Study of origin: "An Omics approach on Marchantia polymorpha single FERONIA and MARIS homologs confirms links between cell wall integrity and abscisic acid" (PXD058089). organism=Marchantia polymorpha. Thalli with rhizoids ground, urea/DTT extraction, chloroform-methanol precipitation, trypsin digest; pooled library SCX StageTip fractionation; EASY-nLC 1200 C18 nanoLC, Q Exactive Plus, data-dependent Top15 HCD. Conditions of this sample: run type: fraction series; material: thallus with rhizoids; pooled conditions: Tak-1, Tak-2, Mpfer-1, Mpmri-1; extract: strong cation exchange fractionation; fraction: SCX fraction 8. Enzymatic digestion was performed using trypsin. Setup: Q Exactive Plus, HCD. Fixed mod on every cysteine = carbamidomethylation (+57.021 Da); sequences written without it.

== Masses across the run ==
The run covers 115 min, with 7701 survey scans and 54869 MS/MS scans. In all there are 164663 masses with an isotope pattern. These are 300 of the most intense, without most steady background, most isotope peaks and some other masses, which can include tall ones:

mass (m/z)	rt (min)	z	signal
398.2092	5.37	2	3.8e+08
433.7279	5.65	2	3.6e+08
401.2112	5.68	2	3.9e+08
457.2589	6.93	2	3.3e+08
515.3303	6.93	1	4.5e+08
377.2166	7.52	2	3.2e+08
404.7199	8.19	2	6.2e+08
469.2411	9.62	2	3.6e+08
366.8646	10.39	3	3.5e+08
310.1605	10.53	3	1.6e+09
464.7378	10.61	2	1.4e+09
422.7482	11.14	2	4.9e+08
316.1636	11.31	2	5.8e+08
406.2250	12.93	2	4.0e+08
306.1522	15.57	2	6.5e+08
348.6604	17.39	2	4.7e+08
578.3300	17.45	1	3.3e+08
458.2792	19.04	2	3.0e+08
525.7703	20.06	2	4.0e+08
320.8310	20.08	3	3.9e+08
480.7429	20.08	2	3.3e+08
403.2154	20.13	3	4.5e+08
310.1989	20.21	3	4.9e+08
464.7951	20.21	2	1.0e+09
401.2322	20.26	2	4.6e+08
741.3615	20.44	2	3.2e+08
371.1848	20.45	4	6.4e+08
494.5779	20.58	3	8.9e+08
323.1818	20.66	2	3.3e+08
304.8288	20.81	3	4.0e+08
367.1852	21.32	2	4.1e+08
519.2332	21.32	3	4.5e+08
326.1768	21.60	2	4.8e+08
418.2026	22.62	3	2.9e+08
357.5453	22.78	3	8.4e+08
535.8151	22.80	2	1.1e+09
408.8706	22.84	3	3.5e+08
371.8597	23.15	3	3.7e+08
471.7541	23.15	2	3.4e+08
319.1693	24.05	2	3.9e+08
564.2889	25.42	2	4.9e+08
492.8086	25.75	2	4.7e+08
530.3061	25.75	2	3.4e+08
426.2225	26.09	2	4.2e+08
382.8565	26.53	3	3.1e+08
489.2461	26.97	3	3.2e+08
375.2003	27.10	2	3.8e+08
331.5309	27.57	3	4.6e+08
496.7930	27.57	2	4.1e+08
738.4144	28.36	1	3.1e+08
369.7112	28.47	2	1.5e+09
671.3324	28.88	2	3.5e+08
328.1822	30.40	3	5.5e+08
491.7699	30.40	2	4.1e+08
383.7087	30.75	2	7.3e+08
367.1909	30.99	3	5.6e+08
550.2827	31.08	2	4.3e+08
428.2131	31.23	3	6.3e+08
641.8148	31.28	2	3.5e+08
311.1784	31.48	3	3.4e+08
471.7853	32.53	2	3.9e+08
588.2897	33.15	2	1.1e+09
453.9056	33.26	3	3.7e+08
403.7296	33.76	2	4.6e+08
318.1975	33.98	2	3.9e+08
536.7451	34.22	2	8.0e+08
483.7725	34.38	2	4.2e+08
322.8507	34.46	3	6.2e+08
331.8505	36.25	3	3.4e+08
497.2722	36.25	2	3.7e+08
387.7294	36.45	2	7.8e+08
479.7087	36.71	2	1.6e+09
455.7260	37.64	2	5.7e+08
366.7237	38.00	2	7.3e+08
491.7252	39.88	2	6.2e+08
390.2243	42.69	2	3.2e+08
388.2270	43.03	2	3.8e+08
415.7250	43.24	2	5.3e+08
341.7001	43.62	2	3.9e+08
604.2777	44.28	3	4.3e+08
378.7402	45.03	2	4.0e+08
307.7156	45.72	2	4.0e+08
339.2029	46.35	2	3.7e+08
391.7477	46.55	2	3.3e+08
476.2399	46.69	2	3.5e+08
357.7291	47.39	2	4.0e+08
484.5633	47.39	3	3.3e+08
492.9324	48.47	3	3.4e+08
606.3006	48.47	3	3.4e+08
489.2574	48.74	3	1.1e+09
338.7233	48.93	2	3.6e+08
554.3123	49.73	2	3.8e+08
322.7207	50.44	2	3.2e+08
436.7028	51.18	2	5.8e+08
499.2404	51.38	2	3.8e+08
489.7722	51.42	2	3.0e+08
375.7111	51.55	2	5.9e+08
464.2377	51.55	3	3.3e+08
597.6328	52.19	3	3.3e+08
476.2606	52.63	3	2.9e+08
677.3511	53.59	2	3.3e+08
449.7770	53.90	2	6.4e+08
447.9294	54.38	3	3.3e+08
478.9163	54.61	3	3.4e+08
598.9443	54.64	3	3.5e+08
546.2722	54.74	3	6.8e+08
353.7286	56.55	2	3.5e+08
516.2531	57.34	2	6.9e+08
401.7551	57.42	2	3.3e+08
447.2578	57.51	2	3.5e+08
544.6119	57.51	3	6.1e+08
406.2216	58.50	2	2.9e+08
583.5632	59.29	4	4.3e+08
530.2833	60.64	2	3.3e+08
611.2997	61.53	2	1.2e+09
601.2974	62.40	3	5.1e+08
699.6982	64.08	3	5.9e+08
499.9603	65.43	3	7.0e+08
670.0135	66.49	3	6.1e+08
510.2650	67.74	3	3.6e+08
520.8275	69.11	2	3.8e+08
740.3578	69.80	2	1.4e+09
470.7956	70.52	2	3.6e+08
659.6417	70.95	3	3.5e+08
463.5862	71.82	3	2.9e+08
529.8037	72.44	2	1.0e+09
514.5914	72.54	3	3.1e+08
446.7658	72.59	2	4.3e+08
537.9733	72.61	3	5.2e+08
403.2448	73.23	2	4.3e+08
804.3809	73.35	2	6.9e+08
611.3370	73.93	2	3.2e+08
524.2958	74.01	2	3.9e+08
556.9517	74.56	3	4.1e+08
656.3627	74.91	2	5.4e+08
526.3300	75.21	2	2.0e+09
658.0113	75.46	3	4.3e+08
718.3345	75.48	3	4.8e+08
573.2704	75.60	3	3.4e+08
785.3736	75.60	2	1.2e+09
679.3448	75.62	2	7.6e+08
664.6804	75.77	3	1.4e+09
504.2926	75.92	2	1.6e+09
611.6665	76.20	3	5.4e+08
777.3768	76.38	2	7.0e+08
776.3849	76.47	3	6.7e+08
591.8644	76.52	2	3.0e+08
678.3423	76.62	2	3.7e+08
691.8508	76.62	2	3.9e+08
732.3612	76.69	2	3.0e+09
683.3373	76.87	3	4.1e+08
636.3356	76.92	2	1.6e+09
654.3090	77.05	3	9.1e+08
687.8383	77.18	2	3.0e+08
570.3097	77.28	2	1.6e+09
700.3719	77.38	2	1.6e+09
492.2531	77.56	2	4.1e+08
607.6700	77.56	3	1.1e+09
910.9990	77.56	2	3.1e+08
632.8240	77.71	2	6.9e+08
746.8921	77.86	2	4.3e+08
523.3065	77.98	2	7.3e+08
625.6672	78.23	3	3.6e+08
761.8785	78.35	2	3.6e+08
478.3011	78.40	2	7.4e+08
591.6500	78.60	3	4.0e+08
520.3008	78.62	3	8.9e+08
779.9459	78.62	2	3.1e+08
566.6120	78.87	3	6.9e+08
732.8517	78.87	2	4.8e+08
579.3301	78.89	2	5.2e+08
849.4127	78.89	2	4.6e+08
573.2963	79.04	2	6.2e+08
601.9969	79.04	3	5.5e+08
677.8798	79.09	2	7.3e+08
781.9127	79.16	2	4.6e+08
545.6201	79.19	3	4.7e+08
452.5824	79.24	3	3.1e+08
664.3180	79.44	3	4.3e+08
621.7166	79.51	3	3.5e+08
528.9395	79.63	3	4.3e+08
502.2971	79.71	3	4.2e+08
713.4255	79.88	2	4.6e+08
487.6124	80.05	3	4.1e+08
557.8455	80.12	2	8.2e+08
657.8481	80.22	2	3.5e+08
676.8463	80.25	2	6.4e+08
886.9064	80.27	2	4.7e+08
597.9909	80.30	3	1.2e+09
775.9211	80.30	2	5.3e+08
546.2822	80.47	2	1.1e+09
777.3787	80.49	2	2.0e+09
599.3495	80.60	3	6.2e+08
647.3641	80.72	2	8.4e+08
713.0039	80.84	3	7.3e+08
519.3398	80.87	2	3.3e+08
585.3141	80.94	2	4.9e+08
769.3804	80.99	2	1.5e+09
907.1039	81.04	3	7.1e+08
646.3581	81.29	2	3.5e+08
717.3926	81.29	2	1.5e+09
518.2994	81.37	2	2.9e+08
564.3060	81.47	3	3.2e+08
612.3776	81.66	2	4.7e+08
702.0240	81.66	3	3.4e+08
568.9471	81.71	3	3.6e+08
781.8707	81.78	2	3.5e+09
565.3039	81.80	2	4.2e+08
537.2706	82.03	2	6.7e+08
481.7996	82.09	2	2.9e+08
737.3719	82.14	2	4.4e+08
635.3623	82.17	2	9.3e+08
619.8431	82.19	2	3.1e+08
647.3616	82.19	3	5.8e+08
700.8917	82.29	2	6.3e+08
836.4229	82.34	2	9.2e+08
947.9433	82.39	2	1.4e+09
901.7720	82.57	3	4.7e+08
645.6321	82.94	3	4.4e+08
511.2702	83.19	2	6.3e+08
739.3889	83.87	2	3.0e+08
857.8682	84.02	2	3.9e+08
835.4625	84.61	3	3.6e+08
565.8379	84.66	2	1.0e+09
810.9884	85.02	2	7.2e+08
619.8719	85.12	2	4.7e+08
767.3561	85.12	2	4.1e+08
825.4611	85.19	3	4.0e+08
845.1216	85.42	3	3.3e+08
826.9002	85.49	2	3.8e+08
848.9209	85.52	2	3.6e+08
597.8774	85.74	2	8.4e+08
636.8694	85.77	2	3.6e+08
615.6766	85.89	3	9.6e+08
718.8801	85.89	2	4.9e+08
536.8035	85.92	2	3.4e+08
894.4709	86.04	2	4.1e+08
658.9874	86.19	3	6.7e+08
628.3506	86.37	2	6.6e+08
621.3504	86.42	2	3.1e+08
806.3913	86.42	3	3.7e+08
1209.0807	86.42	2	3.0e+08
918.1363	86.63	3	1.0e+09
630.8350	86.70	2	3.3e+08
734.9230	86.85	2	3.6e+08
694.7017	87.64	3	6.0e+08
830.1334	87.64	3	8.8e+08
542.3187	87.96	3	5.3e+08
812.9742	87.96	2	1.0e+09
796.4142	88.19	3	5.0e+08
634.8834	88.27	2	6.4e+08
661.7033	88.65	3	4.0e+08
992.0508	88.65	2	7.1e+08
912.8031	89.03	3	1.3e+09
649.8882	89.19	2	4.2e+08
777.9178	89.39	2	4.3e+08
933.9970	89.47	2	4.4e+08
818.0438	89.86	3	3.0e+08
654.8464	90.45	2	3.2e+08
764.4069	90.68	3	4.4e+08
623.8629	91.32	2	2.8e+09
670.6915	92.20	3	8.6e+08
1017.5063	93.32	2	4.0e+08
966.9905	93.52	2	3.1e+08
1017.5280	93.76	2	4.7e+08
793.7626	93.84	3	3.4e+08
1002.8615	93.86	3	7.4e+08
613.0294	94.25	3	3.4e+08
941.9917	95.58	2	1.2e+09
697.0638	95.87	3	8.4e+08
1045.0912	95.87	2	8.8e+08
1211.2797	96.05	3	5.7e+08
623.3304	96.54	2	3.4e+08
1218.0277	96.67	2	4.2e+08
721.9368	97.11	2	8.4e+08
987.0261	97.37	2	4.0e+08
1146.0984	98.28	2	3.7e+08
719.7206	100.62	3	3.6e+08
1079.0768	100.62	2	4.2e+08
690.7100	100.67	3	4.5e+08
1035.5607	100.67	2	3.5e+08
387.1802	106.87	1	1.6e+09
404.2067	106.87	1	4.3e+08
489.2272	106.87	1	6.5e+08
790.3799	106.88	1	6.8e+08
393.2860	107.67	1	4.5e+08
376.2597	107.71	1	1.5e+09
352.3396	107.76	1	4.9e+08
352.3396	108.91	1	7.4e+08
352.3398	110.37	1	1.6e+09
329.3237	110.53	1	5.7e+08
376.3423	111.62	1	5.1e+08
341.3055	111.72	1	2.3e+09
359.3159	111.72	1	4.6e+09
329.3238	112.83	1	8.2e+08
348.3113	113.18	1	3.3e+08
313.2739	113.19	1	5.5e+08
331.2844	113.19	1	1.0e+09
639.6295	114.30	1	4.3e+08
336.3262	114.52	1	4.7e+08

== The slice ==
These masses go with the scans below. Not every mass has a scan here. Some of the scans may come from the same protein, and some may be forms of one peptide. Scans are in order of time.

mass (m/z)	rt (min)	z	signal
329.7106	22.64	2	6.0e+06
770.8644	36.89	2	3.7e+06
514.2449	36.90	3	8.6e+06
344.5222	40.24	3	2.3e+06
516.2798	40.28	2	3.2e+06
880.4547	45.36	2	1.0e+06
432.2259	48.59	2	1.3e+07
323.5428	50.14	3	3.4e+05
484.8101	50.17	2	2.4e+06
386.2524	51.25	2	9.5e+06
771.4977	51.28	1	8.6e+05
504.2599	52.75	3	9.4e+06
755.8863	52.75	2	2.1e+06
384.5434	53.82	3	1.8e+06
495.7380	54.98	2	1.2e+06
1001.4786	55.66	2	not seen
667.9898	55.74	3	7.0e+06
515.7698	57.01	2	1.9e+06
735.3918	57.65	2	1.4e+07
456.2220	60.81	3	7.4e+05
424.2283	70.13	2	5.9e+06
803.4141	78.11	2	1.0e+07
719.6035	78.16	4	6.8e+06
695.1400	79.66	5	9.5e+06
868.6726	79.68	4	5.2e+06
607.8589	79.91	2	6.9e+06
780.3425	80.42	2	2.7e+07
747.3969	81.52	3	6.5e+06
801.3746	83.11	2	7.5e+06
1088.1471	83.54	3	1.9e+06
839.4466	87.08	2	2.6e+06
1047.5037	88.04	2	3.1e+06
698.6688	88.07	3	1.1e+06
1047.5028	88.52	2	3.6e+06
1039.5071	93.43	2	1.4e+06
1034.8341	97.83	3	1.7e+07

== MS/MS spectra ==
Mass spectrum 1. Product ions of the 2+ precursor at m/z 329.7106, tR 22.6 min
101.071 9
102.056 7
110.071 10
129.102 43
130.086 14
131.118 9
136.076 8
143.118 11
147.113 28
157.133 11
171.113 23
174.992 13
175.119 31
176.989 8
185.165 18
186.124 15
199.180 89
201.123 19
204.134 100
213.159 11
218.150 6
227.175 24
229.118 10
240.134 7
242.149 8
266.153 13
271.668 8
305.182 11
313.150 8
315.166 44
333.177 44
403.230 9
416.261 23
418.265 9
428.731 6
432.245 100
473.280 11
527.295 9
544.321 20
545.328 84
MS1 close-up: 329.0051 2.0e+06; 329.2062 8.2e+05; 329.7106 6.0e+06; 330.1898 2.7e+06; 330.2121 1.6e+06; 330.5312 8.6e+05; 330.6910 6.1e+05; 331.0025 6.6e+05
Peak annotations: none made
Suggested sequence: unknown

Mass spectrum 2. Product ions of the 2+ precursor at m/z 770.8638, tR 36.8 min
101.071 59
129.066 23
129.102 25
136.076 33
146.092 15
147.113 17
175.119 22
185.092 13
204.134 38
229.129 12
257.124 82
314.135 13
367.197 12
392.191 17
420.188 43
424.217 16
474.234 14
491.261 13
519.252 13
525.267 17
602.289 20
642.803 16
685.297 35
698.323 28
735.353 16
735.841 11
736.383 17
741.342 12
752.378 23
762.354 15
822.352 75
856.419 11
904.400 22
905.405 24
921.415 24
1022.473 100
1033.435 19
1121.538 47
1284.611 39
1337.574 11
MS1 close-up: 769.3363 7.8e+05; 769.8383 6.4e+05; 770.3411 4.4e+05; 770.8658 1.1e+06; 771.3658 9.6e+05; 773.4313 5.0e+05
Peak annotations: {"y9": 1022.473, "b3": 257.124, "y7": 822.352, "a2": 101.071, "y10": 1121.538, "b4": 420.188, "y11": 1284.611, "y2": 204.134, "y6": 685.297, "imm. Y": 136.076, "y12-NH3++": 698.323, "y1-H2O": 129.102, "y8-NH3 iso1": 905.405, "y8": 921.415, "b2": 129.066, "y8-NH3": 904.400, "b6-H2O": 602.289, "y5": 525.267, "y1": 147.113, "a4": 392.191, "y11++": 642.803, "y13++": 735.353, "y4": 424.217, "prec-NH3++": 762.354, "a5": 491.261, "b5": 519.252, "a3": 229.129, "y3": 367.197, "b8": 856.419, "b12": 1337.574}
Suggested sequence: AGQYVTVHCTGYGK - 0.99
Protein: peptidylprolyl isomerase (AXG93_2752s2110, A0A176VTS5)

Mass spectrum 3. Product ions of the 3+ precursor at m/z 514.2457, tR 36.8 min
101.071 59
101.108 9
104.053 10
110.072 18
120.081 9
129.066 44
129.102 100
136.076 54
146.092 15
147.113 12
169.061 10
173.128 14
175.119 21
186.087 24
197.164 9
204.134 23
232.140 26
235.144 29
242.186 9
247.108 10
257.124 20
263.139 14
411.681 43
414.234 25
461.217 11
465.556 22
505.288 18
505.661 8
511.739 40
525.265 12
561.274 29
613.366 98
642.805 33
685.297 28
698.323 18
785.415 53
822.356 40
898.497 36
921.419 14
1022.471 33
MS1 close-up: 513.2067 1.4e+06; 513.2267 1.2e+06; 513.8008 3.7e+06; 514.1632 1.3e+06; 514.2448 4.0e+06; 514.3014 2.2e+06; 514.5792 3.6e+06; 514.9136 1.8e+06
The same neutral mass as scan 2, in a different charge state and at about the same time. The peaks in common include that scan's y1, y2, y5, y6, y7, y8, y9 and y11++.
Peak annotations: {"y1-H2O": 129.102, "a2": 101.071, "imm. Y": 136.076, "b2": 129.066, "y7++": 411.681, "y9++": 511.739, "y7": 822.356, "y9": 1022.471, "y11++": 642.805, "y10++": 561.274, "y6": 685.297, "int GQ": 186.087, "y2": 204.134, "b3": 257.124, "y12-NH3++": 698.323, "imm. H": 110.072, "y5++": 263.139, "y8": 921.419, "y1": 147.113, "y5": 525.265, "y8++": 461.217, "imm. K": 101.108}
Suggested sequence: AGQYVTVHCTGYGK - 0.99
Protein: peptidylprolyl isomerase (AXG93_2752s2110, A0A176VTS5)
Apparently also in the isolation window: KLGDPIVER (2+, m/z 513.80): y1 175.119, b2 242.186, b4 414.234, y5 613.366, y7 785.415, y8 898.497

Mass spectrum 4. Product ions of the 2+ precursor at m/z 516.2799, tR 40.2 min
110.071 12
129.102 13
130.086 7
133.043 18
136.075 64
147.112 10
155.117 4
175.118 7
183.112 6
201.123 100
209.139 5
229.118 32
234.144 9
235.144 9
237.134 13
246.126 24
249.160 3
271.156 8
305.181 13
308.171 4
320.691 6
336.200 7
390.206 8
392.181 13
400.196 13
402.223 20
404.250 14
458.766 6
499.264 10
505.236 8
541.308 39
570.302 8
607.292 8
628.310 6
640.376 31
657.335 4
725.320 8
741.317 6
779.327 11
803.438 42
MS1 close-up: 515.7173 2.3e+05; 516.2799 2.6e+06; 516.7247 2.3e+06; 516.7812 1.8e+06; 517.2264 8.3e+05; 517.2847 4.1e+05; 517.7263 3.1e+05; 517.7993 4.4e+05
Peak annotations: {"a2": 201.123, "imm. Y": 136.075, "y7": 803.438, "y5": 541.308, "b2": 229.118, "y6": 640.376, "y7++": 402.223, "y4": 404.250, "int VH": 237.134, "b3": 392.181, "int YVH": 400.196, "y3": 305.181, "y1-H2O": 129.102, "imm. H": 110.071, "int YVHV": 499.264, "y1": 147.112, "y2": 234.144, "y5++": 271.156, "int VHV": 336.200, "y1-NH3": 130.086, "b5": 628.310, "y8++": 458.766, "y6++": 320.691, "int VH-CO": 209.139, "int HVA": 308.171}
Suggested sequence: DLYVHVASK - 0.99
Protein: Diphosphomevalonate decarboxylase (AXG93_1154s1720, A0A176WRG8)

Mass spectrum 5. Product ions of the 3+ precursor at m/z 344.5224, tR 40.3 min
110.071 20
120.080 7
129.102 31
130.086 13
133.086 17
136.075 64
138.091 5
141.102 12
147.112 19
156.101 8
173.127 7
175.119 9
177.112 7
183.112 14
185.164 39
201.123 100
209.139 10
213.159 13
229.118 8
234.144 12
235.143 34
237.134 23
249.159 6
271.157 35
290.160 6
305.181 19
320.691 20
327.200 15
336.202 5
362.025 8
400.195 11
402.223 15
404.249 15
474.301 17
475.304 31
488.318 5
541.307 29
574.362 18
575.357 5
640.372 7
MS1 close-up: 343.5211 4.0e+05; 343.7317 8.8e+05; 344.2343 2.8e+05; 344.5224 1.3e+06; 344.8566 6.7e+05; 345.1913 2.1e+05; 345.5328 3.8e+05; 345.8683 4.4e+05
Same neutral mass as scan 4, in a different charge state and at about the same time. The peaks in common include that scan's y2, y3, y4, y5, y5++, y6, y6++ and y7++.
Peak annotations: {"a2": 201.123, "imm. Y": 136.075, "y5++": 271.157, "y1-H2O": 129.102, "y5": 541.307, "int VH": 237.134, "y6++": 320.691, "imm. H": 110.071, "y1": 147.112, "y3": 305.181, "y4": 404.249, "y7++": 402.223, "y1-NH3": 130.086, "y2": 234.144, "int YVH": 400.195, "int VH-CO": 209.139, "b2": 229.118, "y6": 640.372, "int VHV": 336.202}
Suggested sequence: DLYVHVASK - 0.99
Protein: Diphosphomevalonate decarboxylase (AXG93_1154s1720, A0A176WRG8)

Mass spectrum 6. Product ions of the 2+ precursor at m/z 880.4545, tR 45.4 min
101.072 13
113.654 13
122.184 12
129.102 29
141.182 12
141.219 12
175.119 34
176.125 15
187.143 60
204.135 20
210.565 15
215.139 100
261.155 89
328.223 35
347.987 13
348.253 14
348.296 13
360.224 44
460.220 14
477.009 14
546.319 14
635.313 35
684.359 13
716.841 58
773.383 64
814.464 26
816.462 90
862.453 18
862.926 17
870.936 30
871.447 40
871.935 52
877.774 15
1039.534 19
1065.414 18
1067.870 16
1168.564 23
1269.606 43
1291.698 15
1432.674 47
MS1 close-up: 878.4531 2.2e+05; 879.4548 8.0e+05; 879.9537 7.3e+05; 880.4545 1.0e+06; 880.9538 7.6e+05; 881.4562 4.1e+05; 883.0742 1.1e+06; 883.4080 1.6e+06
Peak annotations: {"b2": 215.139, "y3": 261.155, "y14++": 773.383, "a2": 187.143, "y13++": 716.841, "prec-NH3++": 871.935, "y13": 1432.674, "y4": 360.224, "y12": 1269.606, "prec-H2O++": 871.447, "y12++": 635.313, "b3": 328.223, "y1-H2O": 129.102, "y11": 1168.564, "y2": 204.135, "y10": 1039.534, "y6": 546.319, "imm. Q": 101.072}
Suggested sequence: TLIYTENHNQSVVGGK - 0.99
Protein: 1,4-alpha-glucan branching enzyme (Mp_3g21170, A0AAF6B356)

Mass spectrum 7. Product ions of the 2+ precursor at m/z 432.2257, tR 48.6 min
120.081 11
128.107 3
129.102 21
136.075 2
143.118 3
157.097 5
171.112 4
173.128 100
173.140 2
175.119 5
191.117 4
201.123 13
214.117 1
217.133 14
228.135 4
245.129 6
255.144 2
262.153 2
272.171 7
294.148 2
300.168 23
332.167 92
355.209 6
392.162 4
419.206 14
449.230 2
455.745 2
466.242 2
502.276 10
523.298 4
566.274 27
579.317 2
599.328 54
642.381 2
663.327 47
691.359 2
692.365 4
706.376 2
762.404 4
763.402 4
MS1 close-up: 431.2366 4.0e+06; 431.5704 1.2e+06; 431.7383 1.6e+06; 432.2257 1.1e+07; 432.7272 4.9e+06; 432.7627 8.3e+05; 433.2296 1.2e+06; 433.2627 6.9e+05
Peak annotations: {"a2": 173.128, "y5++": 332.167, "y5-CH4SO": 599.328, "y5": 663.327, "y4": 566.274, "y5-CH4SO++": 300.168, "int PF-CO": 217.133, "y3": 419.206, "b2": 201.123, "imm. F": 120.081, "y4-CH4SO": 502.276, "y2": 272.171, "y3-CH4SO": 355.209, "int PF": 245.129, "y1": 175.119, "int PFM(ox)": 392.162, "y2-NH3": 255.144}
Suggested sequence: SIPFM(ox)PR - 0.99
Protein: Peptide-methionine (R)-S-oxide reductase (Mp_7g06110, A0AAF6BWN3)

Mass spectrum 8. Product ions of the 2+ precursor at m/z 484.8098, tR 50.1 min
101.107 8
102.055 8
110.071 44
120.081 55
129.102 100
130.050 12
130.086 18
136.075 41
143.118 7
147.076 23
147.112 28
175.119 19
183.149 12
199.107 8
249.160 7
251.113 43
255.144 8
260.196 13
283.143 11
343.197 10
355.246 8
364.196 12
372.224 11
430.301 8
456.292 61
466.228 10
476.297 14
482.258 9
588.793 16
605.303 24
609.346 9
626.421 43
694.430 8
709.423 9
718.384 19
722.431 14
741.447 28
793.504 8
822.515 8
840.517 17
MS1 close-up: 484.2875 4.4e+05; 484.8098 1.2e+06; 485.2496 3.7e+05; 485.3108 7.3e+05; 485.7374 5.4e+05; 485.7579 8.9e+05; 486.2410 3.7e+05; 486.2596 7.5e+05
Peak annotations: {"y1-H2O": 129.102, "y6": 626.421, "y7": 741.447, "y1": 147.112, "y1-NH3": 130.086, "y8": 840.517, "prec-NH3++": 476.297, "y2": 260.196, "b3": 343.197, "b7": 709.423, "a1": 101.107, "y4": 430.301}
Suggested sequence: KVDPVGILK - 0.99
Protein: 1,4-alpha-glucan branching enzyme (Mp_3g21170, A0AAF6B356)

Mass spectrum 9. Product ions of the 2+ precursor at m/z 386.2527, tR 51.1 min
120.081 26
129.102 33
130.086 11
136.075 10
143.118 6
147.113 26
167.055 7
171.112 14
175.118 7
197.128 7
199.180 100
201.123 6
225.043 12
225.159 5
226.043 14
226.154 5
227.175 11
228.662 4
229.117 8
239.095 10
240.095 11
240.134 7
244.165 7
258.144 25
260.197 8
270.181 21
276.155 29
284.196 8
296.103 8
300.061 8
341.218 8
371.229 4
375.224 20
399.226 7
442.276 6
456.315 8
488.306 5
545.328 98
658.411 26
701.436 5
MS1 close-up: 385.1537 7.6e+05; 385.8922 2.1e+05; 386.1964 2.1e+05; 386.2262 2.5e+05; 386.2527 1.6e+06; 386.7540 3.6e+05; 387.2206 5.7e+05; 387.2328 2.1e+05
Peak annotations: {"a2": 199.180, "y5": 545.328, "y1-H2O": 129.102, "y2": 276.155, "y1": 147.113, "y6": 658.411, "y2-H2O": 258.144, "int GLV": 270.181, "y3": 375.224, "int IG": 171.112, "y1-NH3": 130.086, "b2": 227.175, "b3": 284.196, "int VE": 229.117, "int GLVE": 399.226, "int IG-CO": 143.118, "int VE-CO": 201.123, "y4": 488.306}
Suggested sequence: LIGLVEK - 0.90
Protein: Diphosphomevalonate decarboxylase (AXG93_1154s1720, A0A176WRG8)

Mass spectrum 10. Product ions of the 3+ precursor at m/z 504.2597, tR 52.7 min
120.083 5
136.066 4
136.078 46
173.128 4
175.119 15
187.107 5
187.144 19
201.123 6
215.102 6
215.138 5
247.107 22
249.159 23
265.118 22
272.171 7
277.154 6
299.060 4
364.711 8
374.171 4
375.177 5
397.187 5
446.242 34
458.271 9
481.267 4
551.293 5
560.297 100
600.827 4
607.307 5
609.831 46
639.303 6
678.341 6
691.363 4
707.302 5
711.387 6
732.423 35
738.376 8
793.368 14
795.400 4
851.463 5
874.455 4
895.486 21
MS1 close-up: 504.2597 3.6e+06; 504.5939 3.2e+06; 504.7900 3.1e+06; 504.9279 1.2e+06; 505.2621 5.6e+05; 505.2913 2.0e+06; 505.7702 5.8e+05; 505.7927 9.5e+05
Peak annotations: {"y9++": 560.297, "imm. Y": 136.078, "y10++": 609.831, "y7++": 446.242, "int LY-CO": 249.159, "a2": 265.118, "y1": 175.119, "y4": 458.271, "y6++": 364.711, "int VD": 215.102, "y6-NH3": 711.387, "int LY": 277.154, "int VS": 187.107, "y9-H2O++": 551.293, "y11++": 691.363, "b3-H2O": 374.171, "y10-H2O++": 600.827, "y7-NH3": 874.455}
Suggested sequence: EYVDLYNRPVSR - 0.99
Protein: Uncharacterized protein (AXG93_131s1030, A0A176W1A4)

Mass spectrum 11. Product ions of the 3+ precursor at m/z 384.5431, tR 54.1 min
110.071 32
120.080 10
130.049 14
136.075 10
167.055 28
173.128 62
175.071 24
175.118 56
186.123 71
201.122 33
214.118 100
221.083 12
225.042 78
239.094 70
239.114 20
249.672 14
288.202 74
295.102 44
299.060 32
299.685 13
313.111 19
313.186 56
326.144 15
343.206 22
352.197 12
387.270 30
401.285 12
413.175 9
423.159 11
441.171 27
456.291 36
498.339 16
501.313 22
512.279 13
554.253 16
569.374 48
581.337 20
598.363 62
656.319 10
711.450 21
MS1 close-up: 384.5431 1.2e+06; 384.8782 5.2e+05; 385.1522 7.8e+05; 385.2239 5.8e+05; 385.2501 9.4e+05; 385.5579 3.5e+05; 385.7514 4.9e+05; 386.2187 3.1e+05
Peak annotations: {"y2": 288.202, "y5": 598.363, "y1": 175.118, "imm. H": 110.071, "y3": 387.270, "b4": 441.171, "a2": 175.071, "y4": 501.313, "y6": 711.450, "y5-NH3": 581.337, "b5": 554.253, "int STH": 326.144, "y5++": 299.685, "int THI": 352.197, "b4-H2O": 423.159, "a4": 413.175}
Suggested sequence: DSTHIPNVLR - 0.99
Protein: Phosphatidic acid phosphatase type 2/haloperoxidase domain-containing protein (AXG93_857s1180, A0A176WEW4)

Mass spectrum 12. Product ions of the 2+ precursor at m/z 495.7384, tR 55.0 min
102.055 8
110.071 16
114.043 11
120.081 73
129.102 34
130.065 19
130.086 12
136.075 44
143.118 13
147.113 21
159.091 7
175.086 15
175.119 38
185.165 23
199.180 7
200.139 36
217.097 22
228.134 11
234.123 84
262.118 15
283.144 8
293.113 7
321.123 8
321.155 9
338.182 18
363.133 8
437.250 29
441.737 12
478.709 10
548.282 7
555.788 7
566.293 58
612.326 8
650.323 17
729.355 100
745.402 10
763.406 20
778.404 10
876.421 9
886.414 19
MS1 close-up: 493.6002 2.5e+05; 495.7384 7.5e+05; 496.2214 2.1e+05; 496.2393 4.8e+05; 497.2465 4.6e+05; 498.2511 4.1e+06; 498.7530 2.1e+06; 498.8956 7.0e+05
Peak annotations: {"y5": 729.355, "a2": 234.123, "imm. F": 120.081, "y4": 566.293, "imm. Y": 136.075, "y1": 175.119, "y3": 437.250, "y2": 338.182, "b2": 262.118, "y6": 876.421, "y2-NH3": 321.155, "imm. E": 102.055, "int YE": 293.113, "y4-H2O": 548.282}
Suggested sequence: NFYEVYR - 0.99
Protein: 1,4-alpha-glucan branching enzyme (Mp_3g21170, A0AAF6B356)

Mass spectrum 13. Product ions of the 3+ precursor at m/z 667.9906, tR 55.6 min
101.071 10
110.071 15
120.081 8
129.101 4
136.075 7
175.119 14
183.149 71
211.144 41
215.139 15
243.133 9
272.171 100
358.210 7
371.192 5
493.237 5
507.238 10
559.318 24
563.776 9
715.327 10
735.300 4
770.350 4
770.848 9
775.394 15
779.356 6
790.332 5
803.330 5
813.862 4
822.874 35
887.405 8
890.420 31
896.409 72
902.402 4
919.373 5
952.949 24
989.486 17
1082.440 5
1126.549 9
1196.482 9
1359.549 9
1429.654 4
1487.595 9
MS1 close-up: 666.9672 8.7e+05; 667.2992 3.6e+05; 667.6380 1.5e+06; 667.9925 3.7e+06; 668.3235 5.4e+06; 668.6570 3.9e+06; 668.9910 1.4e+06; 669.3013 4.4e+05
Peak annotations: {"y16++": 896.409, "a2": 183.149, "b2": 211.144, "y15++": 822.874, "y8": 890.420, "y5": 559.318, "y17++": 952.949, "y9": 989.486, "imm. H": 110.071, "y7": 775.394, "y1": 175.119, "y13++": 715.327, "b9++": 507.238, "imm. Q": 101.071, "y10": 1126.549, "y10++": 563.776, "b14++": 770.848, "y16-H2O++": 887.405, "imm. F": 120.081, "b3": 358.210, "y14++": 779.356, "y14-H2O++": 770.350, "y13": 1429.654, "y15-H2O++": 813.862}
Suggested sequence: PLFSQSSEHVDSEPSVTR - 0.99
Protein: AAA+ ATPase domain-containing protein (Mp_3g06170, A0AAF6AXX9)

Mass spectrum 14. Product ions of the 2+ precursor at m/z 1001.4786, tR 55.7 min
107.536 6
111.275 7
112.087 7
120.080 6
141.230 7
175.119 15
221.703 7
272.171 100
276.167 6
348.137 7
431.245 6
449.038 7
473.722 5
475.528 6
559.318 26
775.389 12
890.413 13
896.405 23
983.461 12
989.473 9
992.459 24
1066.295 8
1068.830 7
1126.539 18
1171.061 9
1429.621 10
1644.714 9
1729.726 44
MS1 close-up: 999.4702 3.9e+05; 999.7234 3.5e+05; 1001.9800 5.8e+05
Same neutral mass as scan 13, at another charge and at about the same time. Recurring here: that scan's y1, y5, y7, y8, y9, y10 and y16++.
Peak annotations: {"y5": 559.318, "prec-H2O++": 992.459, "y16++": 896.405, "y10": 1126.539, "y1": 175.119, "y8": 890.413, "y7": 775.389, "y13": 1429.621, "y15": 1644.714, "y9": 989.473, "imm. R-NH3": 112.087, "y2": 276.167, "imm. F": 120.080}
Suggested sequence: PLFSQSSEHVDSEPSVTR - 0.99
Protein: AAA+ ATPase domain-containing protein (Mp_3g06170, A0AAF6AXX9)

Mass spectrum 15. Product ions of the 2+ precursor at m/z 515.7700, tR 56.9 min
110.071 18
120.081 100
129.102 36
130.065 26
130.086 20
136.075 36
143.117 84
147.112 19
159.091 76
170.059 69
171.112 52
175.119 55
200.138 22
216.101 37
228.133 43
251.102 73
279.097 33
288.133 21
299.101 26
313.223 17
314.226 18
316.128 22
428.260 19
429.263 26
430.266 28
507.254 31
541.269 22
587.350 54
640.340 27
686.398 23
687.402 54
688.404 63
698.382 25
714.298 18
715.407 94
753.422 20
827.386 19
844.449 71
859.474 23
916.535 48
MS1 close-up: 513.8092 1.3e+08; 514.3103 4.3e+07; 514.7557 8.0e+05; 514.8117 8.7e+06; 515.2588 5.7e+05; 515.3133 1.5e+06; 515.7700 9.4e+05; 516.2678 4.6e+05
Peak annotations: {"y6": 715.407, "imm. W": 159.091, "y7": 844.449, "y1": 175.119, "y5": 587.350, "prec-NH3++": 507.254, "y6-NH3": 698.382, "b2": 316.128, "a2": 288.133}
Suggested sequence: WEQGELLR - 0.99
Protein: Uncharacterized protein (AXG93_1862s1080, A0A176W9B3)

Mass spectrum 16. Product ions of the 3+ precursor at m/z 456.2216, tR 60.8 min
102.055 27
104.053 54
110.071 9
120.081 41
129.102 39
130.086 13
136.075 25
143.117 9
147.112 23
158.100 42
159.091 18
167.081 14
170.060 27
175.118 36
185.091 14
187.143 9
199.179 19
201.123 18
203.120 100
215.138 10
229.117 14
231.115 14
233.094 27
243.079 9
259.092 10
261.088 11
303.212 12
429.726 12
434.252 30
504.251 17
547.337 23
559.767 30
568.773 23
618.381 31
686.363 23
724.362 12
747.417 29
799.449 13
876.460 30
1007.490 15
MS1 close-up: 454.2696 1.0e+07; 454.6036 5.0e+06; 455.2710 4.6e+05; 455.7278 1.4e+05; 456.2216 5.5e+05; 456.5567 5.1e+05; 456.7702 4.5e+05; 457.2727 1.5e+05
Peak annotations: {"a2": 203.120, "imm. M": 104.053, "y1": 175.118, "y5": 618.381, "y9-H2O++": 559.767, "y3": 434.252, "y7": 876.460, "y6": 747.417, "int EM-CO": 233.094, "imm. E": 102.055, "y9++": 568.773, "y4": 547.337, "int VE-CO": 201.123, "y8++": 504.251, "y8": 1007.490, "int VE": 229.117, "b2": 231.115, "y7-H2O++": 429.726, "y2": 303.212, "int EM": 261.088, "int EE": 259.092, "int EM-H2O": 243.079}
Suggested sequence: MVEMEEAIMKR - 0.99
Protein: Diphosphomevalonate decarboxylase (AXG93_1154s1720, A0A176WRG8)

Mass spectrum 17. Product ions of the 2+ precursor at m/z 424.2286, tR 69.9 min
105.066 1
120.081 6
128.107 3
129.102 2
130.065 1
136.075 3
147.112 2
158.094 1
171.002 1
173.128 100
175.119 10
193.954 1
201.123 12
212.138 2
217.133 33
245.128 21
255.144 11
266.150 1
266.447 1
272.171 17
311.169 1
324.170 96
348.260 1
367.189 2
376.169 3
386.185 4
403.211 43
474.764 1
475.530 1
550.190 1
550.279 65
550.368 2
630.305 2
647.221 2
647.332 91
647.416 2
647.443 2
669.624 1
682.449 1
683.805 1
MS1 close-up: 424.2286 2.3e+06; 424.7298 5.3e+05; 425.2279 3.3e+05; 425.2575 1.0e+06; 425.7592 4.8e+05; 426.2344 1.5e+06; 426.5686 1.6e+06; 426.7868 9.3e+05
Against scan 7, the neutral mass is about 15.99 Da lighter. Recurring here: that scan's b2, y1 and y2. Moved by the same mass, divided by the ion's charge: scan 7's y3 to 403.211, y4 to 550.279, y5 to 647.332, y5++ to 324.170.
Peak annotations: {"a2": 173.128, "y5++": 324.170, "y5": 647.332, "y4": 550.279, "y3": 403.211, "int PF-CO": 217.133, "int PF": 245.128, "y2": 272.171, "b2": 201.123, "y2-NH3": 255.144, "y1": 175.119, "imm. F": 120.081, "y3-NH3": 386.185, "int PFM": 376.169, "y5-NH3": 630.305, "y1-NH3": 158.094}
Suggested sequence: SIPFMPR - 0.99
Protein: Peptide-methionine (R)-S-oxide reductase (Mp_7g06110, A0AAF6BWN3)

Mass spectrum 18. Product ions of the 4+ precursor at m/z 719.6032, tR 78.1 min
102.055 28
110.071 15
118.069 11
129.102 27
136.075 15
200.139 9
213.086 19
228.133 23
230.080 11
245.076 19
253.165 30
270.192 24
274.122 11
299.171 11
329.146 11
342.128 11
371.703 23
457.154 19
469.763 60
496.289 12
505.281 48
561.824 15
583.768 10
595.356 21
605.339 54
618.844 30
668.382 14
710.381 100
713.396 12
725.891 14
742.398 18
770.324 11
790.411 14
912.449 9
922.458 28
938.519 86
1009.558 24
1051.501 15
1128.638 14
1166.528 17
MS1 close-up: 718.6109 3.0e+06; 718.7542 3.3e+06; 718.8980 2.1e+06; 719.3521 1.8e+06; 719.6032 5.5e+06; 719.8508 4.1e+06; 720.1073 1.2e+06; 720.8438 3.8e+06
Peak annotations: {"b6": 710.381, "y8": 938.519, "y8++": 469.763, "y5": 605.339, "y9++": 505.281, "y11++": 618.844, "b2-NH3": 253.165, "b8": 922.458, "imm. E": 102.055, "b2": 270.192, "y9": 1009.558, "int NL": 228.133, "y6++": 371.703, "b5": 595.356, "int DPDE": 457.154, "int DP": 213.086, "int DE": 245.076, "y6": 742.398, "b10": 1166.528, "imm. H": 110.071, "b9": 1051.501, "y10++": 561.824, "y14++": 790.411, "y13++": 725.891, "y12++": 668.382, "b4": 496.289, "b13++": 770.324, "int DVN": 329.146, "int PDE": 342.128, "int NLA": 299.171, "b10++": 583.768, "y16++": 912.449, "int NL-CO": 200.139}
Suggested sequence: LRPEVDPDEDEEDVNLAPVHPFVSR via the M+1 peak - 0.99
Protein: S1 motif domain-containing protein (AXG93_2997s1190, A0A176VSC3)

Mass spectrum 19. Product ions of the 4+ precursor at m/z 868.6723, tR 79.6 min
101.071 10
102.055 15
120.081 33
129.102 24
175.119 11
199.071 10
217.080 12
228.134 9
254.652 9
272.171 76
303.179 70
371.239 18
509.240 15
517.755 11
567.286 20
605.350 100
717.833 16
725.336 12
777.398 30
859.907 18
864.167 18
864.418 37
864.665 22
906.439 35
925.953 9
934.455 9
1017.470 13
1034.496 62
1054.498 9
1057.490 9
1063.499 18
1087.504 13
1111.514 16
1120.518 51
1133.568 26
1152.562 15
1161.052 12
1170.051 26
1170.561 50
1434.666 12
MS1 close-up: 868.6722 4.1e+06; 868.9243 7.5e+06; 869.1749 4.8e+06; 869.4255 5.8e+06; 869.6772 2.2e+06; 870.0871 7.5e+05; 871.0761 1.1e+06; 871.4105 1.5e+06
Peak annotations: {"y5": 605.350, "y2": 272.171, "y5++": 303.179, "y9": 1034.496, "b19++": 1120.518, "b20++ iso1": 1170.561, "prec-NH3++++": 864.418, "y8": 906.439, "imm. F": 120.081, "y7": 777.398, "b20++": 1170.051, "y10": 1133.568, "prec-NH3++++ iso1": 864.665, "y10++": 567.286, "prec-H2O++++": 864.167, "y3": 371.239, "b18++": 1063.499, "b19-H2O++": 1111.514, "a1": 102.055, "y9-NH3++": 509.240, "b10-H2O": 1152.562, "y19++": 1087.504, "y9-NH3": 1017.470, "y19+++": 725.336, "b2": 217.080, "b20-H2O++": 1161.052, "y9++": 517.755, "y1": 175.119, "b2-H2O": 199.071, "imm. Q": 101.071, "b16++": 934.455, "b9": 1057.490, "b18-H2O++": 1054.498, "y4++": 254.652, "int VQ": 228.134}
Suggested sequence: ESFSLENHIIKPEDLDEENVVQEGDPHVPR - 0.99
Protein: S1 motif domain-containing protein (AXG93_2997s1190, A0A176VSC3)

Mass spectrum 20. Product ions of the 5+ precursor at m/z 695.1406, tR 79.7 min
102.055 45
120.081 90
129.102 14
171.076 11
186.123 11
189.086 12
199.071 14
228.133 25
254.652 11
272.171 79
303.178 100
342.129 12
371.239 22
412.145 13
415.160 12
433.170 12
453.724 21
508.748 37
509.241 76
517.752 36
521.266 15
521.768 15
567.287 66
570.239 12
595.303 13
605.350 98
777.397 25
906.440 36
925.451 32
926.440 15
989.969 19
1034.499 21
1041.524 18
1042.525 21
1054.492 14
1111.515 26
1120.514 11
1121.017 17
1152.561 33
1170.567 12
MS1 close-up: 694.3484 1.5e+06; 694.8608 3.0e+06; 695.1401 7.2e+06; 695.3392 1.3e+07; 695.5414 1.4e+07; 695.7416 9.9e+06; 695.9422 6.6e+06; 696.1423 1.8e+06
Same neutral mass as scan 19, in a different charge state and at about the same time. Recurring here: that scan's y4++, y5, y5++, y7, y8, y9, y9++ and y10++.
Peak annotations: {"y5++": 303.178, "y5": 605.350, "imm. F": 120.081, "y2": 272.171, "y9-NH3++": 509.241, "y10++": 567.287, "a1": 102.055, "y9-H2O++": 508.748, "y8": 906.440, "y9++": 517.752, "b10-H2O": 1152.561, "b16-H2O++": 925.451, "b19-H2O++": 1111.515, "y7": 777.397, "int VQ": 228.133, "y3": 371.239, "y8++": 453.724, "y9": 1034.499, "b17-H2O++": 989.969, "b19++ iso1": 1121.017, "b18-H2O++": 1054.492, "b2-H2O": 199.071, "int PED": 342.129, "a2": 189.086, "int PEDLD": 570.239, "b10": 1170.567, "b4-H2O": 433.170, "y3++": 186.123, "b19++": 1120.514, "y4++": 254.652}
Suggested sequence: ESFSLENHIIKPEDLDEENVVQEGDPHVPR - 0.90
Protein: S1 motif domain-containing protein (AXG93_2997s1190, A0A176VSC3)

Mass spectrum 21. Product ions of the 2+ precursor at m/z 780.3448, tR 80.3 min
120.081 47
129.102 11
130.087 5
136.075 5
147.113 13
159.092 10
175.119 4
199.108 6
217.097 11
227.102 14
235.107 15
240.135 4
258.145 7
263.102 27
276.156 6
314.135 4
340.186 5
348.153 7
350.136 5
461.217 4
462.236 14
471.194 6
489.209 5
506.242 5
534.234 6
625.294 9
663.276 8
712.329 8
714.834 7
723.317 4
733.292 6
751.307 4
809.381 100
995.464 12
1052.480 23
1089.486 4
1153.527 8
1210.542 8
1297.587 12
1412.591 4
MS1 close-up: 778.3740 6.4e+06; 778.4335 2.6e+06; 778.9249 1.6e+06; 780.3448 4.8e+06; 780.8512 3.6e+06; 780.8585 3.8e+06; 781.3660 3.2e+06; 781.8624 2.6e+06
Peak annotations: {"y6": 809.381, "imm. F": 120.081, "b2": 263.102, "y8": 1052.480, "a2": 235.107, "y3": 462.236, "y1": 147.113, "y7": 995.464, "y11": 1297.587, "y1-H2O": 129.102, "imm. W": 159.092, "y4": 625.294, "y9": 1153.527, "y10": 1210.542, "int PSYWE": 663.276, "y5": 712.329, "int PSY": 348.153, "y2-H2O": 258.145, "y2": 276.156, "int WPSY": 534.234, "b7-H2O": 733.292, "imm. Y": 136.075, "y1-NH3": 130.087, "b3": 350.136, "y12": 1412.591, "b7": 751.307}
Suggested sequence: FDSGTGWPSYWEK - 0.99
Protein: Peptide-methionine (R)-S-oxide reductase (Mp_7g06110, A0AAF6BWN3)

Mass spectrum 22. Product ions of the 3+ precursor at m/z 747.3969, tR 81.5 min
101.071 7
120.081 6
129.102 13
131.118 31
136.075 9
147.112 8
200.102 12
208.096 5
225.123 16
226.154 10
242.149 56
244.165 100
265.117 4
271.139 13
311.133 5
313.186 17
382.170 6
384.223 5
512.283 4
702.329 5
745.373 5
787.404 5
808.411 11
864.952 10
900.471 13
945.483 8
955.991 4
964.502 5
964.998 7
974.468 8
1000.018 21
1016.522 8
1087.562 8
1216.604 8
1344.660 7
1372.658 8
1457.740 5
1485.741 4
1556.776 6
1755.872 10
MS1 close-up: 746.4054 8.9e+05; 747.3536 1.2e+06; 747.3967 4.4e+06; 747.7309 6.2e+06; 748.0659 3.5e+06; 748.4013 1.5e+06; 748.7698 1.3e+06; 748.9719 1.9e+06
Peak annotations: {"y2": 244.165, "b2": 242.149, "y19++": 1000.018, "b3": 313.186, "b2-NH3": 225.123, "y17++": 900.471, "int AQA": 271.139, "y1-H2O": 129.102, "int QA": 200.102, "y15++": 808.411, "y2-H2O": 226.154, "y16++": 864.952, "y10": 1087.562, "y8": 945.483, "y9": 1016.522, "y1": 147.112, "y11": 1216.604, "imm. Q": 101.071, "y18++ iso1": 964.998, "y12": 1344.660, "y18++": 964.502, "y6": 745.373, "y13": 1457.740, "int AQAL": 384.223, "y18-NH3++": 955.991, "b5": 512.283}
Suggested sequence: LQAQALSALQEAASIEKEDPK - 0.99
Protein: Uncharacterized protein (AXG93_1862s1080, A0A176W9B3)

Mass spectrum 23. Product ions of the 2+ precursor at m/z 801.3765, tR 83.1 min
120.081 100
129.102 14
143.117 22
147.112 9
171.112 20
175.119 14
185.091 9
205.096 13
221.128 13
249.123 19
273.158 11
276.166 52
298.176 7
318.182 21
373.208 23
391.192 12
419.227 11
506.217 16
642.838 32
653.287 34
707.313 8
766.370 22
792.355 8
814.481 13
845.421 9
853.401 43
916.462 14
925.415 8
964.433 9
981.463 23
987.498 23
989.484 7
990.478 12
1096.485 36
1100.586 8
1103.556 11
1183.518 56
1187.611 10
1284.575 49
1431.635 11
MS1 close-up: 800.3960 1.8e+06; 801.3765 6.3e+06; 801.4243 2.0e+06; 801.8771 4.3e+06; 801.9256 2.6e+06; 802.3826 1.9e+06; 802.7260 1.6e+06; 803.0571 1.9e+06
Peak annotations: {"imm. F": 120.081, "y10": 1183.518, "y2": 276.166, "y11": 1284.575, "y7": 853.401, "y9": 1096.485, "y5": 653.287, "y8": 981.463, "y6": 766.370, "a2": 143.117, "b3": 318.182, "b2": 171.112, "int FT": 249.123, "y4": 506.217, "y1": 175.119, "int FT-CO": 221.128, "y3": 391.192, "y12": 1431.635, "b4": 419.227, "y8-NH3": 964.433, "y12-H2O++": 707.313}
Suggested sequence: GLFTSDQSLFDDTR - 0.99
Protein: Peroxidase (AXG93_2712s1040, A0A176VMZ6)

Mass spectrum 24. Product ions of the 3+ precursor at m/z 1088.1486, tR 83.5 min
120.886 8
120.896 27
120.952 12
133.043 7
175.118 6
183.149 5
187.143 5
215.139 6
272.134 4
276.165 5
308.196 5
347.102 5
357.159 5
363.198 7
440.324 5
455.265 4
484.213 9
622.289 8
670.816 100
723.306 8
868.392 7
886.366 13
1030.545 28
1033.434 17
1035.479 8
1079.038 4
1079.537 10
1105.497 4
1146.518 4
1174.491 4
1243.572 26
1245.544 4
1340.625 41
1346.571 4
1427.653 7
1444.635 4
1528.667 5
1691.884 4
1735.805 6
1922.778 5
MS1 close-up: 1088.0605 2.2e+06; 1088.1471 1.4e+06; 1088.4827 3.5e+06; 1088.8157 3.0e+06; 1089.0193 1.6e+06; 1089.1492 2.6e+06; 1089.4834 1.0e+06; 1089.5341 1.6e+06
Peak annotations: {"y11++": 670.816, "y11": 1340.625, "y10": 1243.572, "y8": 1033.434, "y7": 886.366, "y10++": 622.289, "y6": 723.306, "y3": 363.198, "imm. C(cam)": 133.043, "y12": 1427.653, "y1": 175.118, "b2": 215.139, "a2": 187.143, "int PPI": 308.196, "b17": 1922.778, "int CAD": 347.102, "b3-H2O": 357.159, "b10": 1174.491, "y9": 1146.518, "y25++": 1444.635, "int PPIF": 455.265, "b12": 1346.571}
Suggested sequence: LTCADSNQFHATCLDTSPPIFYMNDTSR - 0.99
Protein: Diphosphomevalonate decarboxylase (AXG93_1154s1720, A0A176WRG8)

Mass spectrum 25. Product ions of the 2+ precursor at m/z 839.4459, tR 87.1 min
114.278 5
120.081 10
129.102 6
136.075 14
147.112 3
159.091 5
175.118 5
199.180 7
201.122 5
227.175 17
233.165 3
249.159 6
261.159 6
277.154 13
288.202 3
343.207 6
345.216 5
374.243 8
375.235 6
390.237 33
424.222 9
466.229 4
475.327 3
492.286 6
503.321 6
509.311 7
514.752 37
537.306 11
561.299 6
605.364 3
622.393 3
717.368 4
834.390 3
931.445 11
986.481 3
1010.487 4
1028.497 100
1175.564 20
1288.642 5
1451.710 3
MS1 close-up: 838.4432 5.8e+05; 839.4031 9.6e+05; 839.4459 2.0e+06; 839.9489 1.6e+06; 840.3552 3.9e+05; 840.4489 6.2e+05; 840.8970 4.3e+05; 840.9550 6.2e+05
Peak annotations: {"y10": 1028.497, "y10++": 514.752, "b3": 390.237, "y11": 1175.564, "b2": 227.175, "imm. Y": 136.075, "int LY": 277.154, "y9": 931.445, "int LYLF": 537.306, "imm. F": 120.081, "int YLF": 424.222, "a2": 199.180, "int LY-CO": 249.159, "y3": 375.235, "b4": 503.321, "y5": 561.299, "int LF": 261.159, "y12": 1288.642, "y1": 175.118, "int IS": 201.122, "y9++": 466.229, "y10-H2O": 1010.487, "y8": 834.390, "a4": 475.327, "y13": 1451.710, "int LF-CO": 233.165}
Suggested sequence: ILYLFPPASDADISR - 0.99
Protein: Diphosphomevalonate decarboxylase (AXG93_1154s1720, A0A176WRG8)

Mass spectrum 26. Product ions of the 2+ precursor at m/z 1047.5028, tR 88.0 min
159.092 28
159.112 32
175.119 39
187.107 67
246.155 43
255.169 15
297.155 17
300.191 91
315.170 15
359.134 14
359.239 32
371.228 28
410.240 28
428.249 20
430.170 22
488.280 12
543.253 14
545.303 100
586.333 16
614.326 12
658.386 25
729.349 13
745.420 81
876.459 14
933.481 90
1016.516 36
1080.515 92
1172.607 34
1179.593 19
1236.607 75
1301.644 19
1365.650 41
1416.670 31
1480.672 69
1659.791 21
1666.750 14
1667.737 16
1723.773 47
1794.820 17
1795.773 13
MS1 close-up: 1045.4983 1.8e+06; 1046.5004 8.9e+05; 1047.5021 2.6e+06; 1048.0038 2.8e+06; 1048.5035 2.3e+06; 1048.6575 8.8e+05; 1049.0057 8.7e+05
Peak annotations: {"y5": 545.303, "y10": 1080.515, "b3": 300.191, "y9": 933.481, "y7": 745.420, "y12": 1236.607, "y14": 1480.672, "b2": 187.107, "y16": 1723.773, "y2": 246.155, "y13": 1365.650, "y1": 175.119, "y10-CH4SO": 1016.516, "y12-CH4SO": 1172.607, "y3": 359.239, "a2": 159.112, "y14-CH4SO": 1416.670, "b5-H2O": 410.240, "imm. W": 159.092, "b4": 371.228, "y6": 658.386, "int AGWD": 430.170, "b5": 428.249, "y11": 1179.593, "y13-CH4SO": 1301.644, "y17": 1794.820, "a6": 586.333, "y15": 1666.750, "y8": 876.459, "int GWD": 359.134, "b7": 729.349, "b6": 614.326, "y4": 488.280}
Suggested sequence: SVIAGWDEGVM(ox)GMSIGEIAR - 0.99
Protein: peptidylprolyl isomerase (AXG93_2752s2110, A0A176VTS5)

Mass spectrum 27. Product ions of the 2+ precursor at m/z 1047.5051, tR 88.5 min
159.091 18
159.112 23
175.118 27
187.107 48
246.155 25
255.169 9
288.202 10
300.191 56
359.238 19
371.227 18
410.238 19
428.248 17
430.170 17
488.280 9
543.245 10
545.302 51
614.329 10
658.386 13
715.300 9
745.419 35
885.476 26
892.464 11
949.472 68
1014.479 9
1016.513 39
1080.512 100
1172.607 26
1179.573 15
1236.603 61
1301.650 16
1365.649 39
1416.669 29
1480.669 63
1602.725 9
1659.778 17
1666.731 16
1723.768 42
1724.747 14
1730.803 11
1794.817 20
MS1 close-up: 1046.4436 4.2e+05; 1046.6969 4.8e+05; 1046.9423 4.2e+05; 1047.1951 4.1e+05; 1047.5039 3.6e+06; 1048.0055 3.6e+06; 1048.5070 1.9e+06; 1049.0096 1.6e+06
The same precursor as scan 26. A modification may sit on another residue here, which would move the fragments between the two sites. The peaks in common include that scan's y7, y10, y11, y12, y13, y14, y16 and y17.
Peak annotations: {"y10": 1080.512, "y9": 949.472, "y14": 1480.669, "y12": 1236.603, "b3": 300.191, "y5": 545.302, "b2": 187.107, "y16": 1723.768, "y13": 1365.649, "y10-CH4SO": 1016.513, "y7": 745.419, "y14-CH4SO": 1416.669, "y1": 175.118, "y9-CH4SO": 885.476, "y12-CH4SO": 1172.607, "y2": 246.155, "a2": 159.112, "y17": 1794.817, "y3": 359.238, "b5-H2O": 410.238, "b4": 371.227, "imm. W": 159.091, "int AGWD": 430.170, "y16-CH4SO": 1659.778, "b5": 428.248, "y13-CH4SO": 1301.650, "y11": 1179.573, "y6": 658.386, "y17-CH4SO": 1730.803, "b6": 614.329, "b10": 1014.479, "y4": 488.280}
Suggested sequence: SVIAGWDEGVMGM(ox)SIGEIAR - 0.99
Protein: peptidylprolyl isomerase (AXG93_2752s2110, A0A176VTS5)

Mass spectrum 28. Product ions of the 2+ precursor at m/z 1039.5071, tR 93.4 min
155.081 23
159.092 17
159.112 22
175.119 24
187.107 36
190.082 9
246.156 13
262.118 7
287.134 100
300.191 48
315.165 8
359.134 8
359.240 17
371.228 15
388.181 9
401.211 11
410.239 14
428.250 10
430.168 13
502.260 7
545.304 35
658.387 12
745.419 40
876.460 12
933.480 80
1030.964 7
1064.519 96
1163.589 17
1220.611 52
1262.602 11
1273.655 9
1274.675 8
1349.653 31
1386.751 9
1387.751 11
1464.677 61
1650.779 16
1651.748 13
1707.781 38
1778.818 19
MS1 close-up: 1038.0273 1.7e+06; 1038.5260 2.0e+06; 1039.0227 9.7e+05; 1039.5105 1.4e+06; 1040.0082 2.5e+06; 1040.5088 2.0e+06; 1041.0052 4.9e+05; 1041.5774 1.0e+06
Compared with scan 26, this peptide measures about 15.99 Da lighter. Shared peaks include that scan's y1, y2, y3, y5, y6, y7, y8 and y9. Moved by the same mass: scan 26's y10 to 1064.519, y11 to 1163.589, y12 to 1220.611, y13 to 1349.653, y14 to 1464.677.
Peak annotations: {"y10": 1064.519, "y9": 933.480, "y14": 1464.677, "y12": 1220.611, "b3": 300.191, "y7": 745.419, "y16": 1707.781, "b2": 187.107, "y5": 545.304, "y13": 1349.653, "y1": 175.119, "a2": 159.112, "y17": 1778.818, "y3": 359.240, "imm. W": 159.092, "y11": 1163.589, "b4": 371.228, "b5-H2O": 410.239, "int AGWD": 430.168, "y2": 246.156, "y6": 658.387, "y8": 876.460, "b5": 428.250, "int GWD": 359.134}
Suggested sequence: SVIAGWDEGVMGMSIGEIAR - 0.99
Protein: peptidylprolyl isomerase (AXG93_2752s2110, A0A176VTS5)

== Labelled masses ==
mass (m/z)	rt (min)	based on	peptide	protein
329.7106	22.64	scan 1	unlabelled	-
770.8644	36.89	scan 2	AGQYVTVHCTGYGK	peptidylprolyl isomerase (A0A176VTS5)
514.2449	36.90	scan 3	AGQYVTVHCTGYGK	peptidylprolyl isomerase (A0A176VTS5)
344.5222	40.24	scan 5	DLYVHVASK	Diphosphomevalonate decarboxylase (A0A176WRG8)
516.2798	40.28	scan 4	DLYVHVASK	Diphosphomevalonate decarboxylase (A0A176WRG8)
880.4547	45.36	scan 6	TLIYTENHNQSVVGGK	1,4-alpha-glucan branching enzyme (A0AAF6B356)
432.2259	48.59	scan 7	SIPFM(ox)PR	Peptide-methionine (R)-S-oxide reductase (A0AAF6BWN3)
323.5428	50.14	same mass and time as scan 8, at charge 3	KVDPVGILK	1,4-alpha-glucan branching enzyme (A0AAF6B356)
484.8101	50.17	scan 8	KVDPVGILK	1,4-alpha-glucan branching enzyme (A0AAF6B356)
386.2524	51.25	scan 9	LIGLVEK	Diphosphomevalonate decarboxylase (A0A176WRG8)
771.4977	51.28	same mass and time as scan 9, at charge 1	LIGLVEK	Diphosphomevalonate decarboxylase (A0A176WRG8)
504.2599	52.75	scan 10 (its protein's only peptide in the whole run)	EYVDLYNRPVSR	Uncharacterized protein (A0A176W1A4) (rests on one peptide)
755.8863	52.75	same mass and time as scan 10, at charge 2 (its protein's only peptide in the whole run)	EYVDLYNRPVSR	Uncharacterized protein (A0A176W1A4) (rests on one peptide)
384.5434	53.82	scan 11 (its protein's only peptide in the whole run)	DSTHIPNVLR	Phosphatidic acid phosphatase type 2/haloperoxidase domain-containing protein (A0A176WEW4) (rests on one peptide)
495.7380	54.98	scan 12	NFYEVYR	1,4-alpha-glucan branching enzyme (A0AAF6B356)
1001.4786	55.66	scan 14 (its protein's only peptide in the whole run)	PLFSQSSEHVDSEPSVTR	AAA+ ATPase domain-containing protein (A0AAF6AXX9) (rests on one peptide)
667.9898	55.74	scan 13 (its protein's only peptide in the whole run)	PLFSQSSEHVDSEPSVTR	AAA+ ATPase domain-containing protein (A0AAF6AXX9) (rests on one peptide)
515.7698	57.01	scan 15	WEQGELLR	Uncharacterized protein (A0A176W9B3)
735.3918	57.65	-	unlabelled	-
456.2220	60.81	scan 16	MVEMEEAIMKR	Diphosphomevalonate decarboxylase (A0A176WRG8)
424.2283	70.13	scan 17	SIPFMPR	Peptide-methionine (R)-S-oxide reductase (A0AAF6BWN3)
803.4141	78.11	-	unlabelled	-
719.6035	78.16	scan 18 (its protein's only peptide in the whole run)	LRPEVDPDEDEEDVNLAPVHPFVSR via the M+1 peak	S1 motif domain-containing protein (A0A176VSC3) (rests on one peptide)
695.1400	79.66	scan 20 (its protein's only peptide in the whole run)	ESFSLENHIIKPEDLDEENVVQEGDPHVPR	S1 motif domain-containing protein (A0A176VSC3) (rests on one peptide)
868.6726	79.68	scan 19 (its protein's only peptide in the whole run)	ESFSLENHIIKPEDLDEENVVQEGDPHVPR	S1 motif domain-containing protein (A0A176VSC3) (rests on one peptide)
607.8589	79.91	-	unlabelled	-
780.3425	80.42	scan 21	FDSGTGWPSYWEK	Peptide-methionine (R)-S-oxide reductase (A0AAF6BWN3)
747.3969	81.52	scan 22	LQAQALSALQEAASIEKEDPK	Uncharacterized protein (A0A176W9B3)
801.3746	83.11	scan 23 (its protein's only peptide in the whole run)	GLFTSDQSLFDDTR	Peroxidase (A0A176VMZ6) (rests on one peptide)
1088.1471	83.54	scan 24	LTCADSNQFHATCLDTSPPIFYMNDTSR	Diphosphomevalonate decarboxylase (A0A176WRG8)
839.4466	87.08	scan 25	ILYLFPPASDADISR	Diphosphomevalonate decarboxylase (A0A176WRG8)
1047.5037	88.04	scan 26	SVIAGWDEGVM(ox)GMSIGEIAR	peptidylprolyl isomerase (A0A176VTS5)
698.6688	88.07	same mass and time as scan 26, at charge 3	SVIAGWDEGVM(ox)GMSIGEIAR	peptidylprolyl isomerase (A0A176VTS5)
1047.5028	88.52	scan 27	SVIAGWDEGVMGM(ox)SIGEIAR	peptidylprolyl isomerase (A0A176VTS5)
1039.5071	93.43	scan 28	SVIAGWDEGVMGMSIGEIAR	peptidylprolyl isomerase (A0A176VTS5)
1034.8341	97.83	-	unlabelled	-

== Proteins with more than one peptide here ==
- Scans 2, 3, 26, 27 and 28: 2 peptides of peptidylprolyl isomerase (AXG93_2752s2110, A0A176VTS5). These scans cover residues 18-31 and 58-77 of its 317 residues.
- Scans 4, 5, 9, 16, 24 and 25: 5 peptides of Diphosphomevalonate decarboxylase (AXG93_1154s1720, A0A176WRG8). These scans cover residues 109-117, 243-253, 261-288, 290-296 and 333-347 of its 419 residues.
- Scans 6, 8 and 12: 3 peptides of 1,4-alpha-glucan branching enzyme (Mp_3g21170, A0AAF6B356). These scans cover residues 107-115, 788-803 and 944-950 of its 1016 residues.
- Scans 7, 17 and 21: 2 peptides of Peptide-methionine (R)-S-oxide reductase (Mp_7g06110, A0AAF6BWN3). These scans cover residues 154-166 and 178-184 of its 225 residues.
- Scans 15 and 22: 2 peptides of Uncharacterized protein (AXG93_1862s1080, A0A176W9B3). These scans cover residues 420-440 and 507-514 of its 746 residues.
- Scans 18, 19 and 20: 2 peptides of S1 motif domain-containing protein (AXG93_2997s1190, A0A176VSC3). These scans cover residues 233-262 and 427-451 of its 740 residues.